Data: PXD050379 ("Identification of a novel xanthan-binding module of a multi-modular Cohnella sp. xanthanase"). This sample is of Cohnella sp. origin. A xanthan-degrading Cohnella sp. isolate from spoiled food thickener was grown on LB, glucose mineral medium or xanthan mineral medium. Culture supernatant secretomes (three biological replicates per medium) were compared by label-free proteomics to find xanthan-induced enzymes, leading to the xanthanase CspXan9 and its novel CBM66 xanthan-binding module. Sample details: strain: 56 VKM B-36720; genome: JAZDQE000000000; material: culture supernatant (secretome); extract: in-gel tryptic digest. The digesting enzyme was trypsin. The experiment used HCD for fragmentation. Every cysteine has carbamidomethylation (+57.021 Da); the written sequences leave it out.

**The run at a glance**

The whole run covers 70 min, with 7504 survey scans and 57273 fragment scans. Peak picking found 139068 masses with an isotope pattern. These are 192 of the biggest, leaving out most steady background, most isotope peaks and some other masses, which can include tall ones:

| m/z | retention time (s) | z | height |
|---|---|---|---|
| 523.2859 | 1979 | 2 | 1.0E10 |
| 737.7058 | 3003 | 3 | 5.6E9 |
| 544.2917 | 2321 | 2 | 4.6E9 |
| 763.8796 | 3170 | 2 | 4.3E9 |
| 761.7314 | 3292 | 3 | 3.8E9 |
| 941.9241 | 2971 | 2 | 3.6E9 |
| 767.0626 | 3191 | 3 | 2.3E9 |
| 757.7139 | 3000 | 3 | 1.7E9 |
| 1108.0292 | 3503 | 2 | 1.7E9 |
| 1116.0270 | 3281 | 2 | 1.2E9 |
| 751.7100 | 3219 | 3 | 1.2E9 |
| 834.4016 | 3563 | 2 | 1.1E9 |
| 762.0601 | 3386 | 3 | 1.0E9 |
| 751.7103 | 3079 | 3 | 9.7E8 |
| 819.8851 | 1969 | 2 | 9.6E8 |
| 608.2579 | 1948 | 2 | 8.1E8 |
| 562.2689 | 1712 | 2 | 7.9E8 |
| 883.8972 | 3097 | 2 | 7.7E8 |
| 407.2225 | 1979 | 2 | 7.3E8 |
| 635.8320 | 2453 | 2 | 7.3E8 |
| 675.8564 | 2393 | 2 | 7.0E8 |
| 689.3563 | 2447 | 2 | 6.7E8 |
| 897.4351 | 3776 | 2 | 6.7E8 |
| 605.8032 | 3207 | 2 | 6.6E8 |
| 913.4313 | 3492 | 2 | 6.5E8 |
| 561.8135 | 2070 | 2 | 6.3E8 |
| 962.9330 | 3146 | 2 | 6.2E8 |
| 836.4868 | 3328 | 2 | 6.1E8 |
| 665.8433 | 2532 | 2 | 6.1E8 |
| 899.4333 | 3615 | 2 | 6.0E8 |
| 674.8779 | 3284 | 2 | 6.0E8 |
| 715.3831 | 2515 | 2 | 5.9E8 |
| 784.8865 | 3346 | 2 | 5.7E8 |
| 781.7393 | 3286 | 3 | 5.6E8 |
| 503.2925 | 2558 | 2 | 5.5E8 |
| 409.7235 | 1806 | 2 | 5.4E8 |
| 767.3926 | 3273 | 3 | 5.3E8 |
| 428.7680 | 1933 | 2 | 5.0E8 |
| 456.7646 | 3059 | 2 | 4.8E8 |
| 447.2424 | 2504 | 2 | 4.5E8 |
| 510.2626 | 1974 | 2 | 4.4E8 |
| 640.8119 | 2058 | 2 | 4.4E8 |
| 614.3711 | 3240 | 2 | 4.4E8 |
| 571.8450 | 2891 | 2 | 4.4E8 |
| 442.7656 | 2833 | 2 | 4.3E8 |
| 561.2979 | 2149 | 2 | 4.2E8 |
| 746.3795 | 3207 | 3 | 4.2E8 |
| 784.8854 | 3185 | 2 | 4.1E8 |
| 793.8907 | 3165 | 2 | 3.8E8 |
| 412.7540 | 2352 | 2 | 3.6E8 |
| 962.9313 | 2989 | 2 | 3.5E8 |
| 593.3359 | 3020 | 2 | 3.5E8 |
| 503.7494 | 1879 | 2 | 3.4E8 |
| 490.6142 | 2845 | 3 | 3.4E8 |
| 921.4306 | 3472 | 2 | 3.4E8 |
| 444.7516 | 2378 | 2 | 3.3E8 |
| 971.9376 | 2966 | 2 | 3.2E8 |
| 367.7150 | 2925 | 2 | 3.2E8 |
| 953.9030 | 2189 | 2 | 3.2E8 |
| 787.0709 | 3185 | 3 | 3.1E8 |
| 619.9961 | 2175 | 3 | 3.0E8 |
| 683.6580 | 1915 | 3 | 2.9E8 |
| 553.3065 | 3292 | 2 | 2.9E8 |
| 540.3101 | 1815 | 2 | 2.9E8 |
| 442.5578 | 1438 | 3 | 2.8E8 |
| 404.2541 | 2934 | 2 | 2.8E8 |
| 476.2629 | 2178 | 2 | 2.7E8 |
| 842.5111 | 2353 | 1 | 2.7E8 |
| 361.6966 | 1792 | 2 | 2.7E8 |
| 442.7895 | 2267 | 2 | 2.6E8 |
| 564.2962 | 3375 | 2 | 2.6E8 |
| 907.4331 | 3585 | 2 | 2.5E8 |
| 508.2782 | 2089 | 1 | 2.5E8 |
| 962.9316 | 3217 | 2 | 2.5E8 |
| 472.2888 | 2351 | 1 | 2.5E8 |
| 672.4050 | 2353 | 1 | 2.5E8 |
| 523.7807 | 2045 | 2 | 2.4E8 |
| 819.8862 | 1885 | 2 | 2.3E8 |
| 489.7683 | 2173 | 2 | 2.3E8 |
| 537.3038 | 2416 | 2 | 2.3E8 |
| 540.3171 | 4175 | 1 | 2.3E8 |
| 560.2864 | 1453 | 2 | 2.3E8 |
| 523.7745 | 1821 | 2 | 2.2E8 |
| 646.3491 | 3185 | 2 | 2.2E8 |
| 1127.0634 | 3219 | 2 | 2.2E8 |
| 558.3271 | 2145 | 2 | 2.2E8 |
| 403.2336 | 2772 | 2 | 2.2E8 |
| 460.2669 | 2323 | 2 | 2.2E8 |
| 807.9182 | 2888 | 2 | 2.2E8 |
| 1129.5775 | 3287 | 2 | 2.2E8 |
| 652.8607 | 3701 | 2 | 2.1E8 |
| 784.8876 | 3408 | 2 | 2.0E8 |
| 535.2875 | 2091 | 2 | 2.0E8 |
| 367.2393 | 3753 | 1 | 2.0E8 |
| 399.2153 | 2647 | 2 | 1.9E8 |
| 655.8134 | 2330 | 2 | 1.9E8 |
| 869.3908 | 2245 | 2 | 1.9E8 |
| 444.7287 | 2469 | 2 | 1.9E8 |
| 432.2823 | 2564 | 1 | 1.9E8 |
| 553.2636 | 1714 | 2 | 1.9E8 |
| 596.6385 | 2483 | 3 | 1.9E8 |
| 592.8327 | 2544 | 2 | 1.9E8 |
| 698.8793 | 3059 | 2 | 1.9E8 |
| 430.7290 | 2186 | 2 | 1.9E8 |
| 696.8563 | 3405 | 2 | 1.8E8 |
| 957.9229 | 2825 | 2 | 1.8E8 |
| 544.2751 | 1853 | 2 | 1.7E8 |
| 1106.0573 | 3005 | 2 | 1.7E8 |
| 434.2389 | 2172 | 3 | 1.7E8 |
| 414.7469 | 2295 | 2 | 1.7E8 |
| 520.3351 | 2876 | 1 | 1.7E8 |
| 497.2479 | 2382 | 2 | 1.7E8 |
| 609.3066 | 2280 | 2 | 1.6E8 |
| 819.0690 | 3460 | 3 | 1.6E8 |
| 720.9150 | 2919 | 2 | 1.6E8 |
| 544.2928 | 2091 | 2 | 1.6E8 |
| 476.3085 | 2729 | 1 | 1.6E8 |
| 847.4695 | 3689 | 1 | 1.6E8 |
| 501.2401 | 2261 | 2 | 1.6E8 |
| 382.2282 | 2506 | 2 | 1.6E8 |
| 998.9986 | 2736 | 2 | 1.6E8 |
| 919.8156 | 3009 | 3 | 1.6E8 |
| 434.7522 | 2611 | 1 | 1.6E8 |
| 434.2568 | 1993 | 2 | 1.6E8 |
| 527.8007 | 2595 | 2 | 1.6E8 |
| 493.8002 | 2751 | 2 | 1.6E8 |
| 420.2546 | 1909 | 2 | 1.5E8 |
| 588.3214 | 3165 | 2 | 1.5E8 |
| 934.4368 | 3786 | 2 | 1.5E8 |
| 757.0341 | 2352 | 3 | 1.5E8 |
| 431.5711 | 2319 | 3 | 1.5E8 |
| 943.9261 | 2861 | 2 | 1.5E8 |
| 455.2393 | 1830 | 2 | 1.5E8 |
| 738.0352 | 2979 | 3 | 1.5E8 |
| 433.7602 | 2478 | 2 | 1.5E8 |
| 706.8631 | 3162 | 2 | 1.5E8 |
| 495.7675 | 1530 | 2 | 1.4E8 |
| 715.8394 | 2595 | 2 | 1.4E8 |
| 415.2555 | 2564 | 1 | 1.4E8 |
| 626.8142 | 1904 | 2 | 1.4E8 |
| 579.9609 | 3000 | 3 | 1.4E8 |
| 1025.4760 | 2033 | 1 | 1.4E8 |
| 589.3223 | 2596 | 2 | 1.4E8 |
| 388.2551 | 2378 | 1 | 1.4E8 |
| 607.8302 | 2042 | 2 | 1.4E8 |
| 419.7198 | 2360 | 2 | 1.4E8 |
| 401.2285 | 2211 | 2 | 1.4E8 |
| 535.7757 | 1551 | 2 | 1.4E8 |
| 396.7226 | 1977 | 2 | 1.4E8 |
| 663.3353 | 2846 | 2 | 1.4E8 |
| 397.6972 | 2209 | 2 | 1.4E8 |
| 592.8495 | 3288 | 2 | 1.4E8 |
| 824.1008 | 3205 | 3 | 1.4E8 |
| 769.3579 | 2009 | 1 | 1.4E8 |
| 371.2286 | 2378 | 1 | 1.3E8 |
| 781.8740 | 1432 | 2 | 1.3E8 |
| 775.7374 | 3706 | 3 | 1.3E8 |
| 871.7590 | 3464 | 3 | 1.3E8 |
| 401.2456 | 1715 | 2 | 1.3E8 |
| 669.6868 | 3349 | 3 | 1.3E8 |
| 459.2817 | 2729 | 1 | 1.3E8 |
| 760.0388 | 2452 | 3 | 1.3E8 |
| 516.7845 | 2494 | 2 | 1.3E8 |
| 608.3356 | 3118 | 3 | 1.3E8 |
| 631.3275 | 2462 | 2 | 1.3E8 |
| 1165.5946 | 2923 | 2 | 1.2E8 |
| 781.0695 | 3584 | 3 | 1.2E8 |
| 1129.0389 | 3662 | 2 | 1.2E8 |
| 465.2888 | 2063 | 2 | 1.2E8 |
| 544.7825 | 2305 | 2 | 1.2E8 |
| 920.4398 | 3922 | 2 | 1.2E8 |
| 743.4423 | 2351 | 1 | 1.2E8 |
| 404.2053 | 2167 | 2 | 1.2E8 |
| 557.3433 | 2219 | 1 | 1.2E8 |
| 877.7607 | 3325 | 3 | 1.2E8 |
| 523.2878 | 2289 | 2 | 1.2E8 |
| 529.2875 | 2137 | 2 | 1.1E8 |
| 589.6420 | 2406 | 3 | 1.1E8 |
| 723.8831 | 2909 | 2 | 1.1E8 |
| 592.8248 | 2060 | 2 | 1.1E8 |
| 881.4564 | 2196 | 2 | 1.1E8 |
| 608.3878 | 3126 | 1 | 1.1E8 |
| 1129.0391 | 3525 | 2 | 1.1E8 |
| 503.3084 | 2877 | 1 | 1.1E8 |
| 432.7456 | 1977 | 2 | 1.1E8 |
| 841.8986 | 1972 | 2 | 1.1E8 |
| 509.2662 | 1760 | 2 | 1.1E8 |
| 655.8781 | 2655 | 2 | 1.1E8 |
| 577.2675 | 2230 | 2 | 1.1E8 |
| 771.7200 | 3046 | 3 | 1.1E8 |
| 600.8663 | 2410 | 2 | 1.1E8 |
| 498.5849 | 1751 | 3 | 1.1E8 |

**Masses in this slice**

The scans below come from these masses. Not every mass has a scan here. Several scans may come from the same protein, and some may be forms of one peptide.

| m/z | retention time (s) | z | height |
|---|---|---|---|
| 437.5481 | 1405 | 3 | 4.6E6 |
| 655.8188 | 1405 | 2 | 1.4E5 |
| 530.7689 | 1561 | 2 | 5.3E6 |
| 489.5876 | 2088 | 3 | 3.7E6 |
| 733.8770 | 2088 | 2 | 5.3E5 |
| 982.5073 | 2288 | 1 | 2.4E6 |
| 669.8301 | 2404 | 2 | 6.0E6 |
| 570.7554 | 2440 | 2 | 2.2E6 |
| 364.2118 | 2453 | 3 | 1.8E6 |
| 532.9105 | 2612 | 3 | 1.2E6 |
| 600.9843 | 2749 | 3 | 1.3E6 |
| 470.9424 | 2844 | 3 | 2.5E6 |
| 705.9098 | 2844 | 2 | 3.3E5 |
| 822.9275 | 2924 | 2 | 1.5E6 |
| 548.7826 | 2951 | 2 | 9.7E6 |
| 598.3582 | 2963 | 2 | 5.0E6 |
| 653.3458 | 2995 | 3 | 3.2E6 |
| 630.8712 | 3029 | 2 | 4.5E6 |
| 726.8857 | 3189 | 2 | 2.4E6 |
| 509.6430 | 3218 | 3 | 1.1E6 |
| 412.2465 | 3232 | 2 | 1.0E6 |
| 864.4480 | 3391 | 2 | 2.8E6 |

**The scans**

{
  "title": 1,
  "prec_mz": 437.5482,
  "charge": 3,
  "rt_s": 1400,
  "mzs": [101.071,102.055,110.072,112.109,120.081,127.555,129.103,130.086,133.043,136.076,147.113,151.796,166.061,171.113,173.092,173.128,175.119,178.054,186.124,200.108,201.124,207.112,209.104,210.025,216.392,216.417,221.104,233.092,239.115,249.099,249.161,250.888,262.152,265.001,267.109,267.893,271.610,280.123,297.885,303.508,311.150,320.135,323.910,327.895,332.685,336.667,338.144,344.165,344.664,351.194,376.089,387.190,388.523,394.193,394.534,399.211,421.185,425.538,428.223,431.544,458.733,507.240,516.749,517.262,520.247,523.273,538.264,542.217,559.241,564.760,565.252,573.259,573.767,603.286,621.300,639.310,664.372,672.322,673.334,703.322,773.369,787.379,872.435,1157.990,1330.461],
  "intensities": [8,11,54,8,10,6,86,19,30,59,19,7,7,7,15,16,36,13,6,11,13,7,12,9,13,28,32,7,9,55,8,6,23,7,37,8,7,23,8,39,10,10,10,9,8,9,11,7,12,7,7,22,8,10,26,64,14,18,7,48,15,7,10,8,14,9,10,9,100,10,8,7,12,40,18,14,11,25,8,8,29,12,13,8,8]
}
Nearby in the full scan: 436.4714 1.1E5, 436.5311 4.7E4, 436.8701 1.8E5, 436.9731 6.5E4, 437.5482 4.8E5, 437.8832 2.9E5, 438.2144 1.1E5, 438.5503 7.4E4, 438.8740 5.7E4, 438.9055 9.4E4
Peaks accounted for: 102.06 = a1; 110.07 = imm. H; 133.04 = imm. C(cam); 173.09 = internal-AT; 173.13 = internal-TV-28; 175.12 = y1; 200.11 = y3^2+; 201.12 = internal-TV; 209.10 = internal-HA; 239.12 = a2; 249.10 = b2-18; 262.15 = y2; 267.11 = b2; 271.61 = y4-17^2+; 280.12 = y4^2+; 311.15 = b6-18^2+; 320.14 = b3-18; 336.67 = y5^2+; 338.14 = b3; 387.19 = y6^2+; 394.53 = y10^3+; 399.21 = y3; 421.19 = b4-18; 431.54 = prec-18^3+; 520.25 = b5-18; 538.26 = b5; 542.22 = y4-17; 559.24 = y4; 621.30 = b6-18; 639.31 = b6; 672.32 = y5; 773.37 = y6; 872.44 = y7
Peptide matches:
1. EHATVTICHSR - near certain, 99%
Protein: Bifunctional protein FolD (folD, A0ABT6TEU3, Cohnella hashimotonis)

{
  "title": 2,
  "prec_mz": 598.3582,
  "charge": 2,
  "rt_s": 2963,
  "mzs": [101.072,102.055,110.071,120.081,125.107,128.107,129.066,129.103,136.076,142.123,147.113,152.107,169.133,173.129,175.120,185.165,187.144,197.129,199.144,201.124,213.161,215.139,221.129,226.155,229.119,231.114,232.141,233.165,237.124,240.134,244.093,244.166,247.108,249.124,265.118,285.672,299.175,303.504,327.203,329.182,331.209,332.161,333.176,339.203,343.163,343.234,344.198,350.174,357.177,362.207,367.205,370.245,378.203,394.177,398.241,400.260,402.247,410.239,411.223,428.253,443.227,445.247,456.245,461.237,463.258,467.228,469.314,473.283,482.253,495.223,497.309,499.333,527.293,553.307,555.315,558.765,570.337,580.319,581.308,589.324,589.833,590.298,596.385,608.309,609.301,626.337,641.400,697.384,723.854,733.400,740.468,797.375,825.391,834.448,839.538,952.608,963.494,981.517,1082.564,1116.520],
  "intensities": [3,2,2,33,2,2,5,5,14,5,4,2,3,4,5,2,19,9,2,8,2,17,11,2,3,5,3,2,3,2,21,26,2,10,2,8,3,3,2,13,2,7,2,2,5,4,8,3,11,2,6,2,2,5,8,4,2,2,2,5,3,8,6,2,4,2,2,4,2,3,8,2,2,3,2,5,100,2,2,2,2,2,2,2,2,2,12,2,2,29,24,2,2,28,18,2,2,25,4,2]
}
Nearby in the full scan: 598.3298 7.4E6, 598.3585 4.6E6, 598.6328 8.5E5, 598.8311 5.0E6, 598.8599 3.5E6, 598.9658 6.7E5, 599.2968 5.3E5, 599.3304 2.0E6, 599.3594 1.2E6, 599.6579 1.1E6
Peaks accounted for: 101.07 = a2; 129.07 = b2; 129.10 = y1-18; 147.11 = y1; 226.16 = y2-18; 244.09 = b3; 244.17 = y2; 299.18 = internal-AAVG; 327.20 = internal-AVGV; 329.18 = a4; 343.23 = y3; 357.18 = b4; 400.26 = y4; 428.25 = a5; 456.25 = b5; 555.32 = b6; 641.40 = y7; 697.38 = b8; 740.47 = y8; 839.54 = y9
Peptide matches:
1. GADIVVAAVGVPK - near certain, 99%
Protein: Bifunctional protein FolD (folD, A0ABT6TEU3, Cohnella hashimotonis)

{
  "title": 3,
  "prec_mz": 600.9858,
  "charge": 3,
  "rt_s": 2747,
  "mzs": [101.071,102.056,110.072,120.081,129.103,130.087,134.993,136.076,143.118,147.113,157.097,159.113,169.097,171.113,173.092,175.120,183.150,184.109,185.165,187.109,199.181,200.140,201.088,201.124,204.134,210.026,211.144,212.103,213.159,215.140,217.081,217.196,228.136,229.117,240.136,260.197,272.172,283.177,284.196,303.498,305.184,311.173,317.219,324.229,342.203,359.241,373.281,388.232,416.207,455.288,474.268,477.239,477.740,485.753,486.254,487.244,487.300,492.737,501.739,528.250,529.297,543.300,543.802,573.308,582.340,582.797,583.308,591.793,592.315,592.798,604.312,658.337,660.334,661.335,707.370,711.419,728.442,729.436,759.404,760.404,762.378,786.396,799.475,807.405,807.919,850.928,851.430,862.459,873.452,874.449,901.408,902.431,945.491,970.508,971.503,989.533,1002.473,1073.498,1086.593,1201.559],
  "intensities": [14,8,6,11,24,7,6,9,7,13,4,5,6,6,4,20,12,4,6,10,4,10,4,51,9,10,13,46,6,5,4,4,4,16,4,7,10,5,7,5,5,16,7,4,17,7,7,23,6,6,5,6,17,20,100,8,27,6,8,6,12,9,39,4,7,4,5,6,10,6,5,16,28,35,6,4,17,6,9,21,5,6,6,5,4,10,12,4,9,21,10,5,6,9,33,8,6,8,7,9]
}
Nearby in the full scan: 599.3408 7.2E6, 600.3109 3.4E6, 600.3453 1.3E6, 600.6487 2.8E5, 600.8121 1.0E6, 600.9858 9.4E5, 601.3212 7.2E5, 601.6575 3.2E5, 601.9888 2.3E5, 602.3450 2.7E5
Peaks accounted for: 101.07 = imm. Q; 102.06 = imm. E; 175.12 = y1; 388.23 = y4; 416.21 = b3; 487.30 = y5; 492.74 = b8-18^2+; 501.74 = b8^2+; 528.25 = b9-18^2+; 529.30 = b4; 658.34 = b5; 707.37 = b12^2+; 711.42 = y7-17; 728.44 = y7; 786.40 = b6; 799.48 = y8; 901.41 = b7; 1002.47 = b8; 1073.50 = b9; 1201.56 = b10
Peptide matches:
1. RMQIEQDTAQIVGGVR - near certain, 99%
Protein: Chorismate synthase (aroC, A0ABT6TF72, Cohnella hashimotonis)

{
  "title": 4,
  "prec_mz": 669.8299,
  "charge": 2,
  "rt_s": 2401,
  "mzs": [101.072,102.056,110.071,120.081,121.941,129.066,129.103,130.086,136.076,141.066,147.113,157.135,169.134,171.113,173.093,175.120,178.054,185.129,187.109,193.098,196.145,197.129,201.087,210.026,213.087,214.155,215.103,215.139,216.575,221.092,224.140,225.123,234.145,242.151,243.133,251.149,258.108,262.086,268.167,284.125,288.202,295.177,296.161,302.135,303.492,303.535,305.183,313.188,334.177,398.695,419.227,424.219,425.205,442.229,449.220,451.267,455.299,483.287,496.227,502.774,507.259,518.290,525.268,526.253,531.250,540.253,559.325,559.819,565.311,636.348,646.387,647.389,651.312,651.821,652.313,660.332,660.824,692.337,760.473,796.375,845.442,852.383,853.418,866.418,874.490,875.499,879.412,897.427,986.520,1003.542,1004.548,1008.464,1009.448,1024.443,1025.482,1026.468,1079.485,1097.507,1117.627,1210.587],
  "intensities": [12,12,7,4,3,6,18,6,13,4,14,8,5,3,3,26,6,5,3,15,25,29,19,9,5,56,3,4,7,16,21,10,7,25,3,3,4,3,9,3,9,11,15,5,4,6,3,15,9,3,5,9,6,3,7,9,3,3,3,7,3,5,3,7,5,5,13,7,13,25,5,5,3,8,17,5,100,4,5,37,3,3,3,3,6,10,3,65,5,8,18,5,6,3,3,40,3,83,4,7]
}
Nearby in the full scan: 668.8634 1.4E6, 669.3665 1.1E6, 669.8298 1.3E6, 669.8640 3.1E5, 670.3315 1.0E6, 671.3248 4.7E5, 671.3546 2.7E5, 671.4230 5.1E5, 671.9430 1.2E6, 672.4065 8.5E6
Peaks accounted for: 101.07 = a1; 102.06 = imm. E; 136.08 = imm. Y; 157.14 = internal-LA-28; 173.09 = internal-AE-28; 175.12 = y1; 185.13 = internal-LA; 201.09 = internal-AE; 214.16 = a2; 224.14 = b2-18; 225.12 = b2-17; 242.15 = b2; 262.09 = internal-TC; 284.13 = internal-AET-18; 288.20 = y2; 295.18 = b3-18; 296.16 = b3-17; 302.14 = internal-AET; 313.19 = b3; 398.70 = y6^2+; 424.22 = b4-18; 425.21 = b4-17; 442.23 = b4; 449.22 = y7^2+; 451.27 = y3; 525.27 = b5-18; 526.25 = b5-17; 540.25 = y9-18^2+; 565.31 = y4; 636.35 = y5; 660.82 = prec-18^2+; 796.38 = y6; 879.41 = y7-18; 897.43 = y7; 1008.46 = y8-18; 1009.45 = y8-17; 1026.47 = y8; 1079.49 = y9-18; 1097.51 = y9; 1210.59 = y10
Peptide matches:
1. QLAETCANYLR - near certain, 99%
Protein: Single-stranded DNA-binding protein (ssb, A0ABT6TRK8, Cohnella hashimotonis)

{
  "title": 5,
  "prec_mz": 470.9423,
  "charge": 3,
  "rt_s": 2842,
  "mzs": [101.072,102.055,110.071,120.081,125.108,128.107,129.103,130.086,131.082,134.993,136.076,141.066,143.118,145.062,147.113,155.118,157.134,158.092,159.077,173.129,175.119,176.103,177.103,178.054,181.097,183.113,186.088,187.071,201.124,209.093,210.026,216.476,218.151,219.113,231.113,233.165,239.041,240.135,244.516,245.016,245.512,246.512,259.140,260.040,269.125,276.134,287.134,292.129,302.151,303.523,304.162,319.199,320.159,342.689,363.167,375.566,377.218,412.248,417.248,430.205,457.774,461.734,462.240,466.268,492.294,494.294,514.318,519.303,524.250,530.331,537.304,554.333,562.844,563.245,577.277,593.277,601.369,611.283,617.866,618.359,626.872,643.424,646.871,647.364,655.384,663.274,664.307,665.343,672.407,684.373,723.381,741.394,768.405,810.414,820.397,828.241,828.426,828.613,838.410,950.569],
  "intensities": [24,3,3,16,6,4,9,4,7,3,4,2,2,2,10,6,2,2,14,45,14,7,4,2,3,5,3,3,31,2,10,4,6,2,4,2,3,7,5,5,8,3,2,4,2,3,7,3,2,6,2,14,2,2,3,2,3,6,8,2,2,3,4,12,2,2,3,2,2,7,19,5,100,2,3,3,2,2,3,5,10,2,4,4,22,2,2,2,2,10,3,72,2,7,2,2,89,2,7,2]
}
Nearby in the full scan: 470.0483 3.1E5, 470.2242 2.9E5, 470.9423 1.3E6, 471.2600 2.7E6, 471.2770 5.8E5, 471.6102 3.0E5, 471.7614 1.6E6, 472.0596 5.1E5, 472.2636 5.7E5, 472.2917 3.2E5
Peaks accounted for: 101.07 = imm. Q; 102.06 = imm. E; 131.08 = a2; 141.07 = b2-18; 158.09 = y1-17; 159.08 = b2; 175.12 = y1; 259.14 = a3; 269.13 = b3-18; 287.13 = b3; 304.16 = y2; 375.57 = y9^3+; 417.25 = y3; 457.77 = y7^2+; 514.32 = y8^2+; 530.33 = y4; 554.33 = b10^2+; 562.84 = y9^2+; 617.87 = y10-18^2+; 618.36 = y10-17^2+; 626.87 = y10^2+; 643.42 = y5; 646.87 = y11-17^2+; 655.38 = y11^2+; 768.41 = b7
Peptide matches:
1. TGQPIRDIILER - near certain, 99%
Protein: Aspartate ammonia-lyase (aspA, A0ABT6TGX1, Cohnella hashimotonis)

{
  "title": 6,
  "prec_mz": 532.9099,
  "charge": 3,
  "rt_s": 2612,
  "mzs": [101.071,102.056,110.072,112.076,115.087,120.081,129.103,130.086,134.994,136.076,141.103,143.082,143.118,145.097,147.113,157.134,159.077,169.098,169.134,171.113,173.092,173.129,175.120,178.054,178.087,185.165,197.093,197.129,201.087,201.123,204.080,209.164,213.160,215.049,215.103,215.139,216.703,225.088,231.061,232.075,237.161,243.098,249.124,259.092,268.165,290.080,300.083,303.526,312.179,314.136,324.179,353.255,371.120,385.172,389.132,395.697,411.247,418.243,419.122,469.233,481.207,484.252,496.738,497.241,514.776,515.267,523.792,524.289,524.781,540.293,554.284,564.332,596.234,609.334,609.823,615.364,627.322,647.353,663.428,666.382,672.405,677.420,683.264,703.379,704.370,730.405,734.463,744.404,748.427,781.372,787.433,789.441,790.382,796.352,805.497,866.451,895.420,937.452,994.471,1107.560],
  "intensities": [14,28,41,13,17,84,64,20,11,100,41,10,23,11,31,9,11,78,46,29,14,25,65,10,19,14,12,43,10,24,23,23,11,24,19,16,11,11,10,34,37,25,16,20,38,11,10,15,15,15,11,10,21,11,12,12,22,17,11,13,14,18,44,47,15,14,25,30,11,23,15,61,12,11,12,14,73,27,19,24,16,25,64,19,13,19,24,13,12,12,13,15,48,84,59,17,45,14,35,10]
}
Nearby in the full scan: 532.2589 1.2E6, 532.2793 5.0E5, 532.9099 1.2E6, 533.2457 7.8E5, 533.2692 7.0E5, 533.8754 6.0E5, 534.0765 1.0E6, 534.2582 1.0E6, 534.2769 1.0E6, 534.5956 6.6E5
Peaks accounted for: 102.06 = imm. E; 110.07 = imm. H; 120.08 = imm. F; 136.08 = imm. Y; 175.12 = y1; 204.08 = a2; 232.08 = b2; 312.18 = y2; 395.70 = y6^2+; 411.25 = y3; 419.12 = internal-CEE; 469.23 = y7^2+; 540.29 = y4; 554.28 = y9^2+; 627.32 = y5; 790.38 = y6; 937.45 = y7; 994.47 = y8; 1107.56 = y9
Peptide matches:
1. ACEELGFYSEVHR - near certain, 99%
Protein: Bifunctional protein FolD (folD, A0ABT6TEU3, Cohnella hashimotonis)

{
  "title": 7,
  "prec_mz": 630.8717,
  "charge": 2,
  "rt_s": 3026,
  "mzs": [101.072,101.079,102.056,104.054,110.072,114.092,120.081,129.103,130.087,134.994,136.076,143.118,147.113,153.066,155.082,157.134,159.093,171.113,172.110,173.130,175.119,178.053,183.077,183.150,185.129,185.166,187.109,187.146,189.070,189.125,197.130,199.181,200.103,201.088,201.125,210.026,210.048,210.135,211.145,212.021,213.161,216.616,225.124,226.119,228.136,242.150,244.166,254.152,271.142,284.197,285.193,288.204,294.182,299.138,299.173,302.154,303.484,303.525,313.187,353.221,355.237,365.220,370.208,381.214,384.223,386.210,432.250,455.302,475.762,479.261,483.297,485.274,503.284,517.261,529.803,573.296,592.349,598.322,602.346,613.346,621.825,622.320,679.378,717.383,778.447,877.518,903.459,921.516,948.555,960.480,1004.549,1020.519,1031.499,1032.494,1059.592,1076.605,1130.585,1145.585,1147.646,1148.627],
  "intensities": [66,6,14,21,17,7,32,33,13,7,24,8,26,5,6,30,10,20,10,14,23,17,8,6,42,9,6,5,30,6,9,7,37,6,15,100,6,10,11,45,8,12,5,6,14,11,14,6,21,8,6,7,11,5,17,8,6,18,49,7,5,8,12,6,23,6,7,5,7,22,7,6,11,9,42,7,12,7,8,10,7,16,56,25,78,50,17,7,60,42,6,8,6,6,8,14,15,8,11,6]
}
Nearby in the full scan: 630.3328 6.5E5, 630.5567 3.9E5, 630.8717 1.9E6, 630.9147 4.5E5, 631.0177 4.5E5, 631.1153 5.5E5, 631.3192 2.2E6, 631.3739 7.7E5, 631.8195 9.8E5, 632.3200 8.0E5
Peaks accounted for: 101.07 = imm. Q; 120.08 = imm. F; 129.10 = y1-18; 130.09 = y1-17; 147.11 = y1; 157.13 = a2; 185.13 = b2; 271.14 = internal-AQA; 285.19 = a3; 294.18 = y2; 299.17 = internal-QAV; 313.19 = b3; 365.22 = y3; 370.21 = internal-AQAV; 381.21 = y7-17^2+; 384.22 = b4; 455.30 = a5; 479.26 = y4; 483.30 = b5; 529.80 = y10-18^2+; 592.35 = y5; 679.38 = y6; 778.45 = y7; 877.52 = y8; 948.56 = y9; 1059.59 = y10-17; 1076.61 = y10; 1147.65 = y11
Peptide matches:
1. IAQAVVSINAFK - near certain, 99%
Protein: Chorismate synthase (aroC, A0ABT6TF72, Cohnella hashimotonis)

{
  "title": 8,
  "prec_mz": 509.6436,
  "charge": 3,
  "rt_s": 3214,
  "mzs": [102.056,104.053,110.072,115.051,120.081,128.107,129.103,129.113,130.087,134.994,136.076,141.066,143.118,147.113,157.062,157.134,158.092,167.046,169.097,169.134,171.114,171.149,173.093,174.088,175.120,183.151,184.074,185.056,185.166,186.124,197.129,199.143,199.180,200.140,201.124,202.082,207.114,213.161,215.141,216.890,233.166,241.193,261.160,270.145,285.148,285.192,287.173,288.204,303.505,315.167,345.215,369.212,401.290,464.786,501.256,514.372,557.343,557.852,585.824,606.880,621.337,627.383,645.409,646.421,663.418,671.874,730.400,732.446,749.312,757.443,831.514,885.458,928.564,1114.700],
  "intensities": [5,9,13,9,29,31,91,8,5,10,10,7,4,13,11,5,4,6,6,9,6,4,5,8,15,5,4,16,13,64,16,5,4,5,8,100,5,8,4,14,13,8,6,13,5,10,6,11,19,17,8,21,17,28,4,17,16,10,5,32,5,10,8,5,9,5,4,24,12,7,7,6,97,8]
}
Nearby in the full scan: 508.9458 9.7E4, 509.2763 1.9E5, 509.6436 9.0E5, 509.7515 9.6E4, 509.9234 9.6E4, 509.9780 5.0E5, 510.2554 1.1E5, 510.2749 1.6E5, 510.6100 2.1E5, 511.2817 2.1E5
Peaks accounted for: 104.05 = imm. M; 129.11 = imm. R; 143.12 = internal-VA-28; 158.09 = y1-17; 169.13 = internal-PV-28; 171.11 = internal-VA; 174.09 = a2; 175.12 = y1; 184.07 = b2-18; 185.06 = b2-17; 185.17 = internal-IV-28; 186.12 = internal-GK; 197.13 = internal-PV; 202.08 = b2; 213.16 = internal-IV; 285.19 = internal-VGK; 287.17 = a3; 288.20 = y2; 315.17 = b3; 401.29 = y3; 464.79 = y8^2+; 514.37 = y4; 557.34 = y10^2+; 606.88 = y11^2+; 663.42 = y12^2+; 732.45 = y6; 831.51 = y7; 928.56 = y8
Peptide matches:
1. SNIVGKPVAM[Oxidation]LLLR - near certain, 99%
Protein: a variant or close relative of Bifunctional protein FolD (folD, A0ABT6TEU3, Cohnella hashimotonis)

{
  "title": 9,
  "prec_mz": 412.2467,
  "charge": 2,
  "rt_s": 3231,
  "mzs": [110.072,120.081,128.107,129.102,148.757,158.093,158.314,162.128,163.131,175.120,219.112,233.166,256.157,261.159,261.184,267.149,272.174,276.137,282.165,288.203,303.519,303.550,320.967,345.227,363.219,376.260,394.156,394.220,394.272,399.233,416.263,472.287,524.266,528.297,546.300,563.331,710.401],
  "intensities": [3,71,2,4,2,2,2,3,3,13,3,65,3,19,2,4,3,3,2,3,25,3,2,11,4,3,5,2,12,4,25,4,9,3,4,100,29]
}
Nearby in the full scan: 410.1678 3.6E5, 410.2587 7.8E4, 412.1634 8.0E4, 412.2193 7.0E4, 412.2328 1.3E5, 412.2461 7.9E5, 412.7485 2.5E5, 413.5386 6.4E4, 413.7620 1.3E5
Peaks accounted for: 120.08 = imm. F; 158.09 = y1-17; 175.12 = y1; 219.11 = internal-FA; 233.17 = a2; 261.16 = b2; 276.14 = internal-FAG; 282.17 = y5^2+; 288.20 = y2; 345.23 = y3; 399.23 = y4-17; 416.26 = y4; 546.30 = y5-17; 563.33 = y5; 710.40 = y6
Peptide matches:
1. LFFAGLR - near certain, 99%
Protein: DNA-formamidopyrimidine glycosylase family protein (KB449_11700, A0ABT6TFL0, Cohnella hashimotonis)

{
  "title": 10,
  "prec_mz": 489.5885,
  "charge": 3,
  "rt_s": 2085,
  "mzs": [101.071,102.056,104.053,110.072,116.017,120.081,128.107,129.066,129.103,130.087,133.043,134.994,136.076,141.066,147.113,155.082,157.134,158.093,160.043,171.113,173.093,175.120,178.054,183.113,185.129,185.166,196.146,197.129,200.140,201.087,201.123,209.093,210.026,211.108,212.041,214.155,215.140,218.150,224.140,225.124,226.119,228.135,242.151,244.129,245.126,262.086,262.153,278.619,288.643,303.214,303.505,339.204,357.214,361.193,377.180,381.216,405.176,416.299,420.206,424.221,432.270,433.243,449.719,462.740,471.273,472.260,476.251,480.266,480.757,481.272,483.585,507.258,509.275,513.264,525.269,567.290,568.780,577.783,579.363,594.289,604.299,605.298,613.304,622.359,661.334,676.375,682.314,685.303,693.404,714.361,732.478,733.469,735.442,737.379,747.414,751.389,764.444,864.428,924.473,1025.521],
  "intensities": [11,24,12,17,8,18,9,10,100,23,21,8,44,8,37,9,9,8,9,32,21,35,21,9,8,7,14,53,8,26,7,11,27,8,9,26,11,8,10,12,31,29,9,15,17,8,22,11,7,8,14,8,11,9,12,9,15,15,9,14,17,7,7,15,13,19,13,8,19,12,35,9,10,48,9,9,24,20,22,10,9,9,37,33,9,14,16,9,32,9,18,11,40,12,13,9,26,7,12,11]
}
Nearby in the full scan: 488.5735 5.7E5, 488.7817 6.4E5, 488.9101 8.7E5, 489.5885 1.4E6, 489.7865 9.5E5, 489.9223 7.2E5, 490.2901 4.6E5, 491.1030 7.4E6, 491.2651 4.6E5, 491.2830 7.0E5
Against scan 4, this peptide measures about 128.10 Da heavier. Shared peaks include scan 4's b2. Moved by the same mass: that scan's y1 to 303.21 (y2 here), y2 to 416.30 (y3 here), y3 to 579.36 (y4 here), y4 to 693.40 (y5 here), y5 to 764.44 (y6 here).
Peaks accounted for: 101.07 = a1; 102.06 = imm. E; 129.10 = y1-18; 130.09 = y1-17; 133.04 = imm. C(cam); 136.08 = imm. Y; 147.11 = y1; 200.14 = y3-17^2+; 214.16 = a2; 224.14 = b2-18; 225.12 = b2-17; 242.15 = b2; 303.21 = y2; 416.30 = y3; 424.22 = b4-18; 462.74 = y7^2+; 483.59 = prec-18^3+; 513.26 = y8^2+; 525.27 = b5-18; 568.78 = y9-18^2+; 577.78 = y9^2+; 579.36 = y4; 604.30 = y10-18^2+; 613.30 = y10^2+; 661.33 = y11-17^2+; 676.38 = y5-17; 685.30 = b6-18; 693.40 = y5; 747.41 = y6-17; 764.44 = y6; 924.47 = y7; 1025.52 = y8
Peptide matches:
1. QLAETCANYLRK - near certain, 99%
Protein: Single-stranded DNA-binding protein (ssb, A0ABT6TRK8, Cohnella hashimotonis)

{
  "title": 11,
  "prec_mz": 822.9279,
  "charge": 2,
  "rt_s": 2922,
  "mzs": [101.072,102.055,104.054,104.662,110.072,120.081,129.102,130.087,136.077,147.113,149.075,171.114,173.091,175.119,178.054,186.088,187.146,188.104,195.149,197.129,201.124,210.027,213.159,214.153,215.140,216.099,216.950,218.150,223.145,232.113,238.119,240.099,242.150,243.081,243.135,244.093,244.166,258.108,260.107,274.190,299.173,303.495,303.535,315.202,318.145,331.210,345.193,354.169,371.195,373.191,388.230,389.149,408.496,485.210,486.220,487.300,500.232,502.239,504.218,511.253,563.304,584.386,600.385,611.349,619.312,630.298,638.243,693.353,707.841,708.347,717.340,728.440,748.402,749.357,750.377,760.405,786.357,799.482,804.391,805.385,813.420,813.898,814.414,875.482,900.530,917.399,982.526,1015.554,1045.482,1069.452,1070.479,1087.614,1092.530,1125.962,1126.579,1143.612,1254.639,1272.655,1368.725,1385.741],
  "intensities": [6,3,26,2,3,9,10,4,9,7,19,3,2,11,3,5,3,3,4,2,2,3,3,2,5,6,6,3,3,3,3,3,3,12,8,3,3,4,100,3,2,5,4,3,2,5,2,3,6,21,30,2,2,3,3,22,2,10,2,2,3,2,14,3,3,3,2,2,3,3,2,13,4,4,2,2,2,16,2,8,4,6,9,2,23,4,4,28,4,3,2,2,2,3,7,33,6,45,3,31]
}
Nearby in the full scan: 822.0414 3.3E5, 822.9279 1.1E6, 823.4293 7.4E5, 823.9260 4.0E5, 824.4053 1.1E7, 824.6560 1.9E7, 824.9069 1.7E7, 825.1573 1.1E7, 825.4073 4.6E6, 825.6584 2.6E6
Against scan 3, this peptide measures about 156.09 Da lighter. Recurring here: scan 3's y1, y4, y5, y7 and y8. Moved by the same mass: scan 3's b3 to 260.11 (b2 here), b5 to 502.24 (b4 here), b6 to 630.30 (b5 here), b9 to 917.40 (b8 here).
Peaks accounted for: 101.07 = imm. Q; 102.06 = imm. E; 104.05 = imm. M; 173.09 = internal-TA; 175.12 = y1; 213.16 = internal-IV; 214.15 = internal-QI-28; 215.14 = internal-IE-28; 216.10 = internal-QD-28; 232.11 = a2; 240.10 = internal-EQ-18; 242.15 = internal-QI; 243.08 = b2-17; 243.14 = internal-IE; 244.09 = internal-QD; 258.11 = internal-EQ; 260.11 = b2; 274.19 = y2; 331.21 = y3; 345.19 = a3; 371.20 = internal-QIE; 373.19 = b3; 388.23 = y4; 485.21 = b4-17; 486.22 = internal-IEQD; 487.30 = y5; 502.24 = b4; 563.30 = y11-18^2+; 600.39 = y6; 630.30 = b5; 728.44 = y7; 748.40 = y14-18^2+; 799.48 = y8; 814.41 = prec-17^2+; 900.53 = y9; 917.40 = b8; 1015.55 = y10; 1126.58 = y11-17; 1143.61 = y11; 1254.64 = y12-18; 1272.66 = y12; 1368.73 = y13-17; 1385.74 = y13
Peptide matches:
1. MQIEQDTAQIVGGVR - near certain, 99%
Protein: Chorismate synthase (aroC, A0ABT6TF72, Cohnella hashimotonis)

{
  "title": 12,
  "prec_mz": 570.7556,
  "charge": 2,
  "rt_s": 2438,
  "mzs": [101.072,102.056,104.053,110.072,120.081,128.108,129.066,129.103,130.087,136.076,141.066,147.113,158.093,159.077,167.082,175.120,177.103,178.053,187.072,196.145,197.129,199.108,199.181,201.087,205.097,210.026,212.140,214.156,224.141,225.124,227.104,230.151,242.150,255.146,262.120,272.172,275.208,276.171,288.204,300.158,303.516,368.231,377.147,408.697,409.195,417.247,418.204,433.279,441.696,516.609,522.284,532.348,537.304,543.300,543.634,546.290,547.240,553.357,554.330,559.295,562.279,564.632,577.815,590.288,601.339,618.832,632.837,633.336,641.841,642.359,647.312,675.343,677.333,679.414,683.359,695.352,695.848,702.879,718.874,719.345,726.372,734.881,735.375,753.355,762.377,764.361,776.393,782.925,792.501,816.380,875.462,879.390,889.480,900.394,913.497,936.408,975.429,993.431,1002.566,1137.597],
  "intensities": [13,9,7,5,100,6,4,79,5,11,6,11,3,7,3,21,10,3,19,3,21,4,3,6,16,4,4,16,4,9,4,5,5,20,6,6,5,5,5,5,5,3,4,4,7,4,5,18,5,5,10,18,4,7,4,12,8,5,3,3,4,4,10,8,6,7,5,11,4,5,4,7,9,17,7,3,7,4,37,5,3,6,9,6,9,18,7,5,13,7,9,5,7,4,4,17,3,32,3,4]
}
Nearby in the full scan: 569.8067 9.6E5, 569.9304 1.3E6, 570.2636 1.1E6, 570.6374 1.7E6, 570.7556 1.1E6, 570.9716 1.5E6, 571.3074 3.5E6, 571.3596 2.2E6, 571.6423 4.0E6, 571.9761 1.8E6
Peaks accounted for: 102.06 = imm. E; 104.05 = imm. M; 120.08 = imm. F; 158.09 = y1-17; 175.12 = y1; 177.10 = a2; 205.10 = b2; 262.12 = b3; 288.20 = y2; 377.15 = b4; 417.25 = y3; 546.29 = y4; 677.33 = y5; 764.36 = y6; 879.39 = y7; 936.41 = y8; 975.43 = y9-18; 993.43 = y9
Peptide matches:
1. FGGDSMEEIR - near certain, 99%
Protein: Chorismate synthase (aroC, A0ABT6TF72, Cohnella hashimotonis)

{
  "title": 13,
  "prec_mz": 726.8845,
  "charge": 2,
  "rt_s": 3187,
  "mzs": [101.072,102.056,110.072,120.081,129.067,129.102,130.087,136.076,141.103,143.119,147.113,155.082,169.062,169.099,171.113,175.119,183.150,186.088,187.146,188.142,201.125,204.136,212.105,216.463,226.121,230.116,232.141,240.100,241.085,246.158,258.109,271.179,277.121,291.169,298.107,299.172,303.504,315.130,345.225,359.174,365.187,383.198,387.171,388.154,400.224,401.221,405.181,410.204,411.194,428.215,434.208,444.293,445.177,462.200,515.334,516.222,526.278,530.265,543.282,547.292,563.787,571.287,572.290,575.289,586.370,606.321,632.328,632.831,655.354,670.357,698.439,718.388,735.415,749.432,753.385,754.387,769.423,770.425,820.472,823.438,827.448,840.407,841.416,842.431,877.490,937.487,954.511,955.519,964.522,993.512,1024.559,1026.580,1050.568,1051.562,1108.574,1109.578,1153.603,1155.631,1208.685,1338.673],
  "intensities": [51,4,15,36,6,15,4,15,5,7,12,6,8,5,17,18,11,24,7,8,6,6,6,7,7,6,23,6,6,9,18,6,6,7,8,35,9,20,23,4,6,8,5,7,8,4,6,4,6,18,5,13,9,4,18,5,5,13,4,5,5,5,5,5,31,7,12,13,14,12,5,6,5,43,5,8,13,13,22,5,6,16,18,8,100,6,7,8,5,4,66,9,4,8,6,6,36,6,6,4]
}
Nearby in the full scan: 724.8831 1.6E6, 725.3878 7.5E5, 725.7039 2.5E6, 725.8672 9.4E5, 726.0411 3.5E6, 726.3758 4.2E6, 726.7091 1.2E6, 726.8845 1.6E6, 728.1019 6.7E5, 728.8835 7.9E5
Peaks accounted for: 101.07 = imm. Q; 102.06 = imm. E; 120.08 = imm. F; 129.07 = internal-GA; 136.08 = imm. Y; 143.12 = a2; 171.11 = b2; 175.12 = y1; 186.09 = internal-GQ; 230.12 = internal-QE-28; 232.14 = y2; 240.10 = internal-QE-18; 258.11 = internal-QE; 271.18 = a3; 277.12 = internal-EF; 299.17 = b3; 315.13 = internal-GQE; 345.23 = y3; 405.18 = internal-QEF; 410.20 = b4-18; 428.22 = b4; 444.29 = y4; 462.20 = internal-GQEF; 515.33 = y5; 547.29 = a5; 575.29 = b5; 586.37 = y6; 632.33 = y12-18^2+; 632.83 = y12-18^2+ isotope; 749.43 = y7; 820.47 = y8; 877.49 = y9; 1024.56 = y10; 1153.60 = y11; 1338.67 = y13
Peptide matches:
1. LGQEFGAYAAVLGR as its M+1 isotope - very likely, 90%
Protein: Aspartate ammonia-lyase (aspA, A0ABT6TGX1, Cohnella hashimotonis)

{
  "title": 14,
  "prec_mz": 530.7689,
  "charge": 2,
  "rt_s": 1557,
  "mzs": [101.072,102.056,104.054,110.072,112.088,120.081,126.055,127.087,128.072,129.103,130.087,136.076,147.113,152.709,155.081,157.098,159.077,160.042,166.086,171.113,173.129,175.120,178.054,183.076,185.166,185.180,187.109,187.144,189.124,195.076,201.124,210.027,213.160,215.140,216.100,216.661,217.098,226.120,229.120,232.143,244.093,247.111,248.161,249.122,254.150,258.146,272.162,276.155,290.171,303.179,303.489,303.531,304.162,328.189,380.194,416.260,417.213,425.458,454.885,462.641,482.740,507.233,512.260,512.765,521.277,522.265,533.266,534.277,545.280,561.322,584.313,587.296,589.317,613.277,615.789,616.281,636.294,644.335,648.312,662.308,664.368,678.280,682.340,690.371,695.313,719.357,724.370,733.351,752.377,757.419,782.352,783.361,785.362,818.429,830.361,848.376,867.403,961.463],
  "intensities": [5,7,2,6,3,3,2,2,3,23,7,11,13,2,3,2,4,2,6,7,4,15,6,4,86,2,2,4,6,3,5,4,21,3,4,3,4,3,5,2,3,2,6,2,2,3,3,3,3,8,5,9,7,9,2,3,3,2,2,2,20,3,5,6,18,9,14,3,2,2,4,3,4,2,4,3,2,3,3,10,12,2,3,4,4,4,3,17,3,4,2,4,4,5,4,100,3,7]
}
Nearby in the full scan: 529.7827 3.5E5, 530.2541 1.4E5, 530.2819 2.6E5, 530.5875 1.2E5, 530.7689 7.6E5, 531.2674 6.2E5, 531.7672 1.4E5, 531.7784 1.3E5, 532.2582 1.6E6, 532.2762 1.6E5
Peaks accounted for: 101.07 = imm. Q; 102.06 = imm. E; 112.09 = imm. R-17; 175.12 = y1; 185.17 = a2; 201.12 = internal-ID-28; 213.16 = b2; 229.12 = internal-ID; 303.18 = y2; 328.19 = b3; 533.27 = y4; 662.31 = y5; 733.35 = y6; 830.36 = y7-18; 848.38 = y7; 961.46 = y8
Peptide matches:
1. VIDAETEQR - near certain, 99%
Protein: Chorismate synthase (aroC, A0ABT6TF72, Cohnella hashimotonis)

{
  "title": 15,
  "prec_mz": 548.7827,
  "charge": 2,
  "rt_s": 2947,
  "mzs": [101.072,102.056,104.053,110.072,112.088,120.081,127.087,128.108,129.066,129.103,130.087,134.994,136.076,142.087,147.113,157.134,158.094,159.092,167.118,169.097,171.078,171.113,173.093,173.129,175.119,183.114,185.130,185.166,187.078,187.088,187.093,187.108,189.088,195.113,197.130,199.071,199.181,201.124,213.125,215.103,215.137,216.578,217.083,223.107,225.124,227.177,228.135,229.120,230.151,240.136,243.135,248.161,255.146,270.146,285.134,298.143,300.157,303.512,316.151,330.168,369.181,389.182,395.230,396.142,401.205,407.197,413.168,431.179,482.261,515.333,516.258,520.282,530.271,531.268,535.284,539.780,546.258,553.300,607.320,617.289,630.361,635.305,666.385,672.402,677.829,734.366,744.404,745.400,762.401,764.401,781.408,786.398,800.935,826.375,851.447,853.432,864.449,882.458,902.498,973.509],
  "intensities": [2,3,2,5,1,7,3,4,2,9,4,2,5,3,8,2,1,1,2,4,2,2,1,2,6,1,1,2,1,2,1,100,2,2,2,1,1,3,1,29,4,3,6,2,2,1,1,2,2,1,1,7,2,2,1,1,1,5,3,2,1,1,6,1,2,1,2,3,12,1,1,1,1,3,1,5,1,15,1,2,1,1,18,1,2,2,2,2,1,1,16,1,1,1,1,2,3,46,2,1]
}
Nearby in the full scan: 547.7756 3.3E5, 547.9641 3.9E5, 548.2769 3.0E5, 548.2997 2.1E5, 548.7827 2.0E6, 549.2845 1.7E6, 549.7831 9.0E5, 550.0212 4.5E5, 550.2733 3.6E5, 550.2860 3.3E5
Peaks accounted for: -
Peptide matches: unassigned

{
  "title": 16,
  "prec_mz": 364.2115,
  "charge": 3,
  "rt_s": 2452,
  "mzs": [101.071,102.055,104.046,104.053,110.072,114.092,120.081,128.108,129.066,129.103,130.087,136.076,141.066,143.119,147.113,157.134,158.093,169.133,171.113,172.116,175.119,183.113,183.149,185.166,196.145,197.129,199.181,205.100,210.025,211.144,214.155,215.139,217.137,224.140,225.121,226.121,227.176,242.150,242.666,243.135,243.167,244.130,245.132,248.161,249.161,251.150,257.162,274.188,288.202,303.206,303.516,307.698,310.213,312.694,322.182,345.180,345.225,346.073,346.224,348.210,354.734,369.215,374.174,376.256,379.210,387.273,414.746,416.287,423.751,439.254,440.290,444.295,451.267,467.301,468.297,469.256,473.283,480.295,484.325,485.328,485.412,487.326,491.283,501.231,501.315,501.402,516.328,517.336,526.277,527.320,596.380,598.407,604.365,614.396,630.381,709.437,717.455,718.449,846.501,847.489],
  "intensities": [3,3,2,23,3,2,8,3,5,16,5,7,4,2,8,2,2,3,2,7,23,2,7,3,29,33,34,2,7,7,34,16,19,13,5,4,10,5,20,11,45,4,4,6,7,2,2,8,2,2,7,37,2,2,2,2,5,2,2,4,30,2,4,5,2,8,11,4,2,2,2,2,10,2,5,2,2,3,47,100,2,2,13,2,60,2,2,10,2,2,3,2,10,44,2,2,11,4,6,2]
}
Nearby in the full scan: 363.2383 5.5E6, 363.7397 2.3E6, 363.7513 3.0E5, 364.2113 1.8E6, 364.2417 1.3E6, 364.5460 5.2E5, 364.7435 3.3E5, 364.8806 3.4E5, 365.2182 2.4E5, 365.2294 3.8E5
Peaks accounted for: 102.06 = imm. E; 104.05 = imm. M; 129.10 = y1-18; 130.09 = y1-17; 147.11 = y1; 217.14 = a2; 245.13 = b2; 248.16 = y2; 374.17 = b3; 376.26 = y3; 414.75 = y7-18^2+; 423.75 = y7^2+; 469.26 = b4-18; 480.30 = y8^2+; 491.28 = y4; 604.37 = y5; 717.46 = y6; 846.50 = y7
Peptide matches:
1. MIELIDKTK - very likely, 90%
Protein: Chorismate synthase (aroC, A0ABT6TF72, Cohnella hashimotonis)

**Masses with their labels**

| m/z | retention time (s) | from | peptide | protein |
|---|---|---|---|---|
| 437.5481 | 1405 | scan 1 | EHATVTICHSR | folD |
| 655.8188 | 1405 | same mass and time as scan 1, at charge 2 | EHATVTICHSR | folD |
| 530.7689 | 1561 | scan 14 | VIDAETEQR | aroC |
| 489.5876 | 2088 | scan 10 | QLAETCANYLRK | ssb |
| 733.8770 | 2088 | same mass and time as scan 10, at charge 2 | QLAETCANYLRK | ssb |
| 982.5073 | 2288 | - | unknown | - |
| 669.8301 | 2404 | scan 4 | QLAETCANYLR | ssb |
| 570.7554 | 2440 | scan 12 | FGGDSMEEIR | aroC |
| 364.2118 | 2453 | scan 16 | MIELIDKTK | aroC |
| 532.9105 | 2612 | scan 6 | ACEELGFYSEVHR | folD |
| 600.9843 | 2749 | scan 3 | RMQIEQDTAQIVGGVR | aroC |
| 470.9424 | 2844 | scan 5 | TGQPIRDIILER | aspA |
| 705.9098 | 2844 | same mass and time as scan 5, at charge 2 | TGQPIRDIILER | aspA |
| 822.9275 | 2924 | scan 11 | MQIEQDTAQIVGGVR | aroC |
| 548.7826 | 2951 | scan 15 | unknown | - |
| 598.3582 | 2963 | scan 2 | GADIVVAAVGVPK | folD |
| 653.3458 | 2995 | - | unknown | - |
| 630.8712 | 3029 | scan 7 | IAQAVVSINAFK | aroC |
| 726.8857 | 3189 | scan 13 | LGQEFGAYAAVLGR as its M+1 isotope | aspA |
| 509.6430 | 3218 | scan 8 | SNIVGKPVAM[Oxidation]LLLR | a variant or close relative of folD |
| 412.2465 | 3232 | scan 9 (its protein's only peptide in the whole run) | LFFAGLR | DNA-formamidopyrimidine glycosylase family protein (A0ABT6TFL0) (rests on one peptide) |
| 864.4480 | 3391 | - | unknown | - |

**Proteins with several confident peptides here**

- Scans 1, 2, 6 and 8: 4 peptides of Bifunctional protein FolD (folD, A0ABT6TEU3, Cohnella hashimotonis) or of its close relatives.
- Scans 3, 7, 11, 12, 14 and 16: 6 peptides of Chorismate synthase (aroC, A0ABT6TF72, Cohnella hashimotonis). These scans cover residues 50-65, 194-211, 246-257 and 369-378 of its 391 residues.
- Scans 4 and 10: 2 peptides of Single-stranded DNA-binding protein (ssb, A0ABT6TRK8, Cohnella hashimotonis). These scans cover residues 60-71 of its 183 residues.
- Scans 5 and 13: 2 peptides of Aspartate ammonia-lyase (aspA, A0ABT6TGX1, Cohnella hashimotonis). These scans cover residues 195-208 and 429-440 of its 474 residues.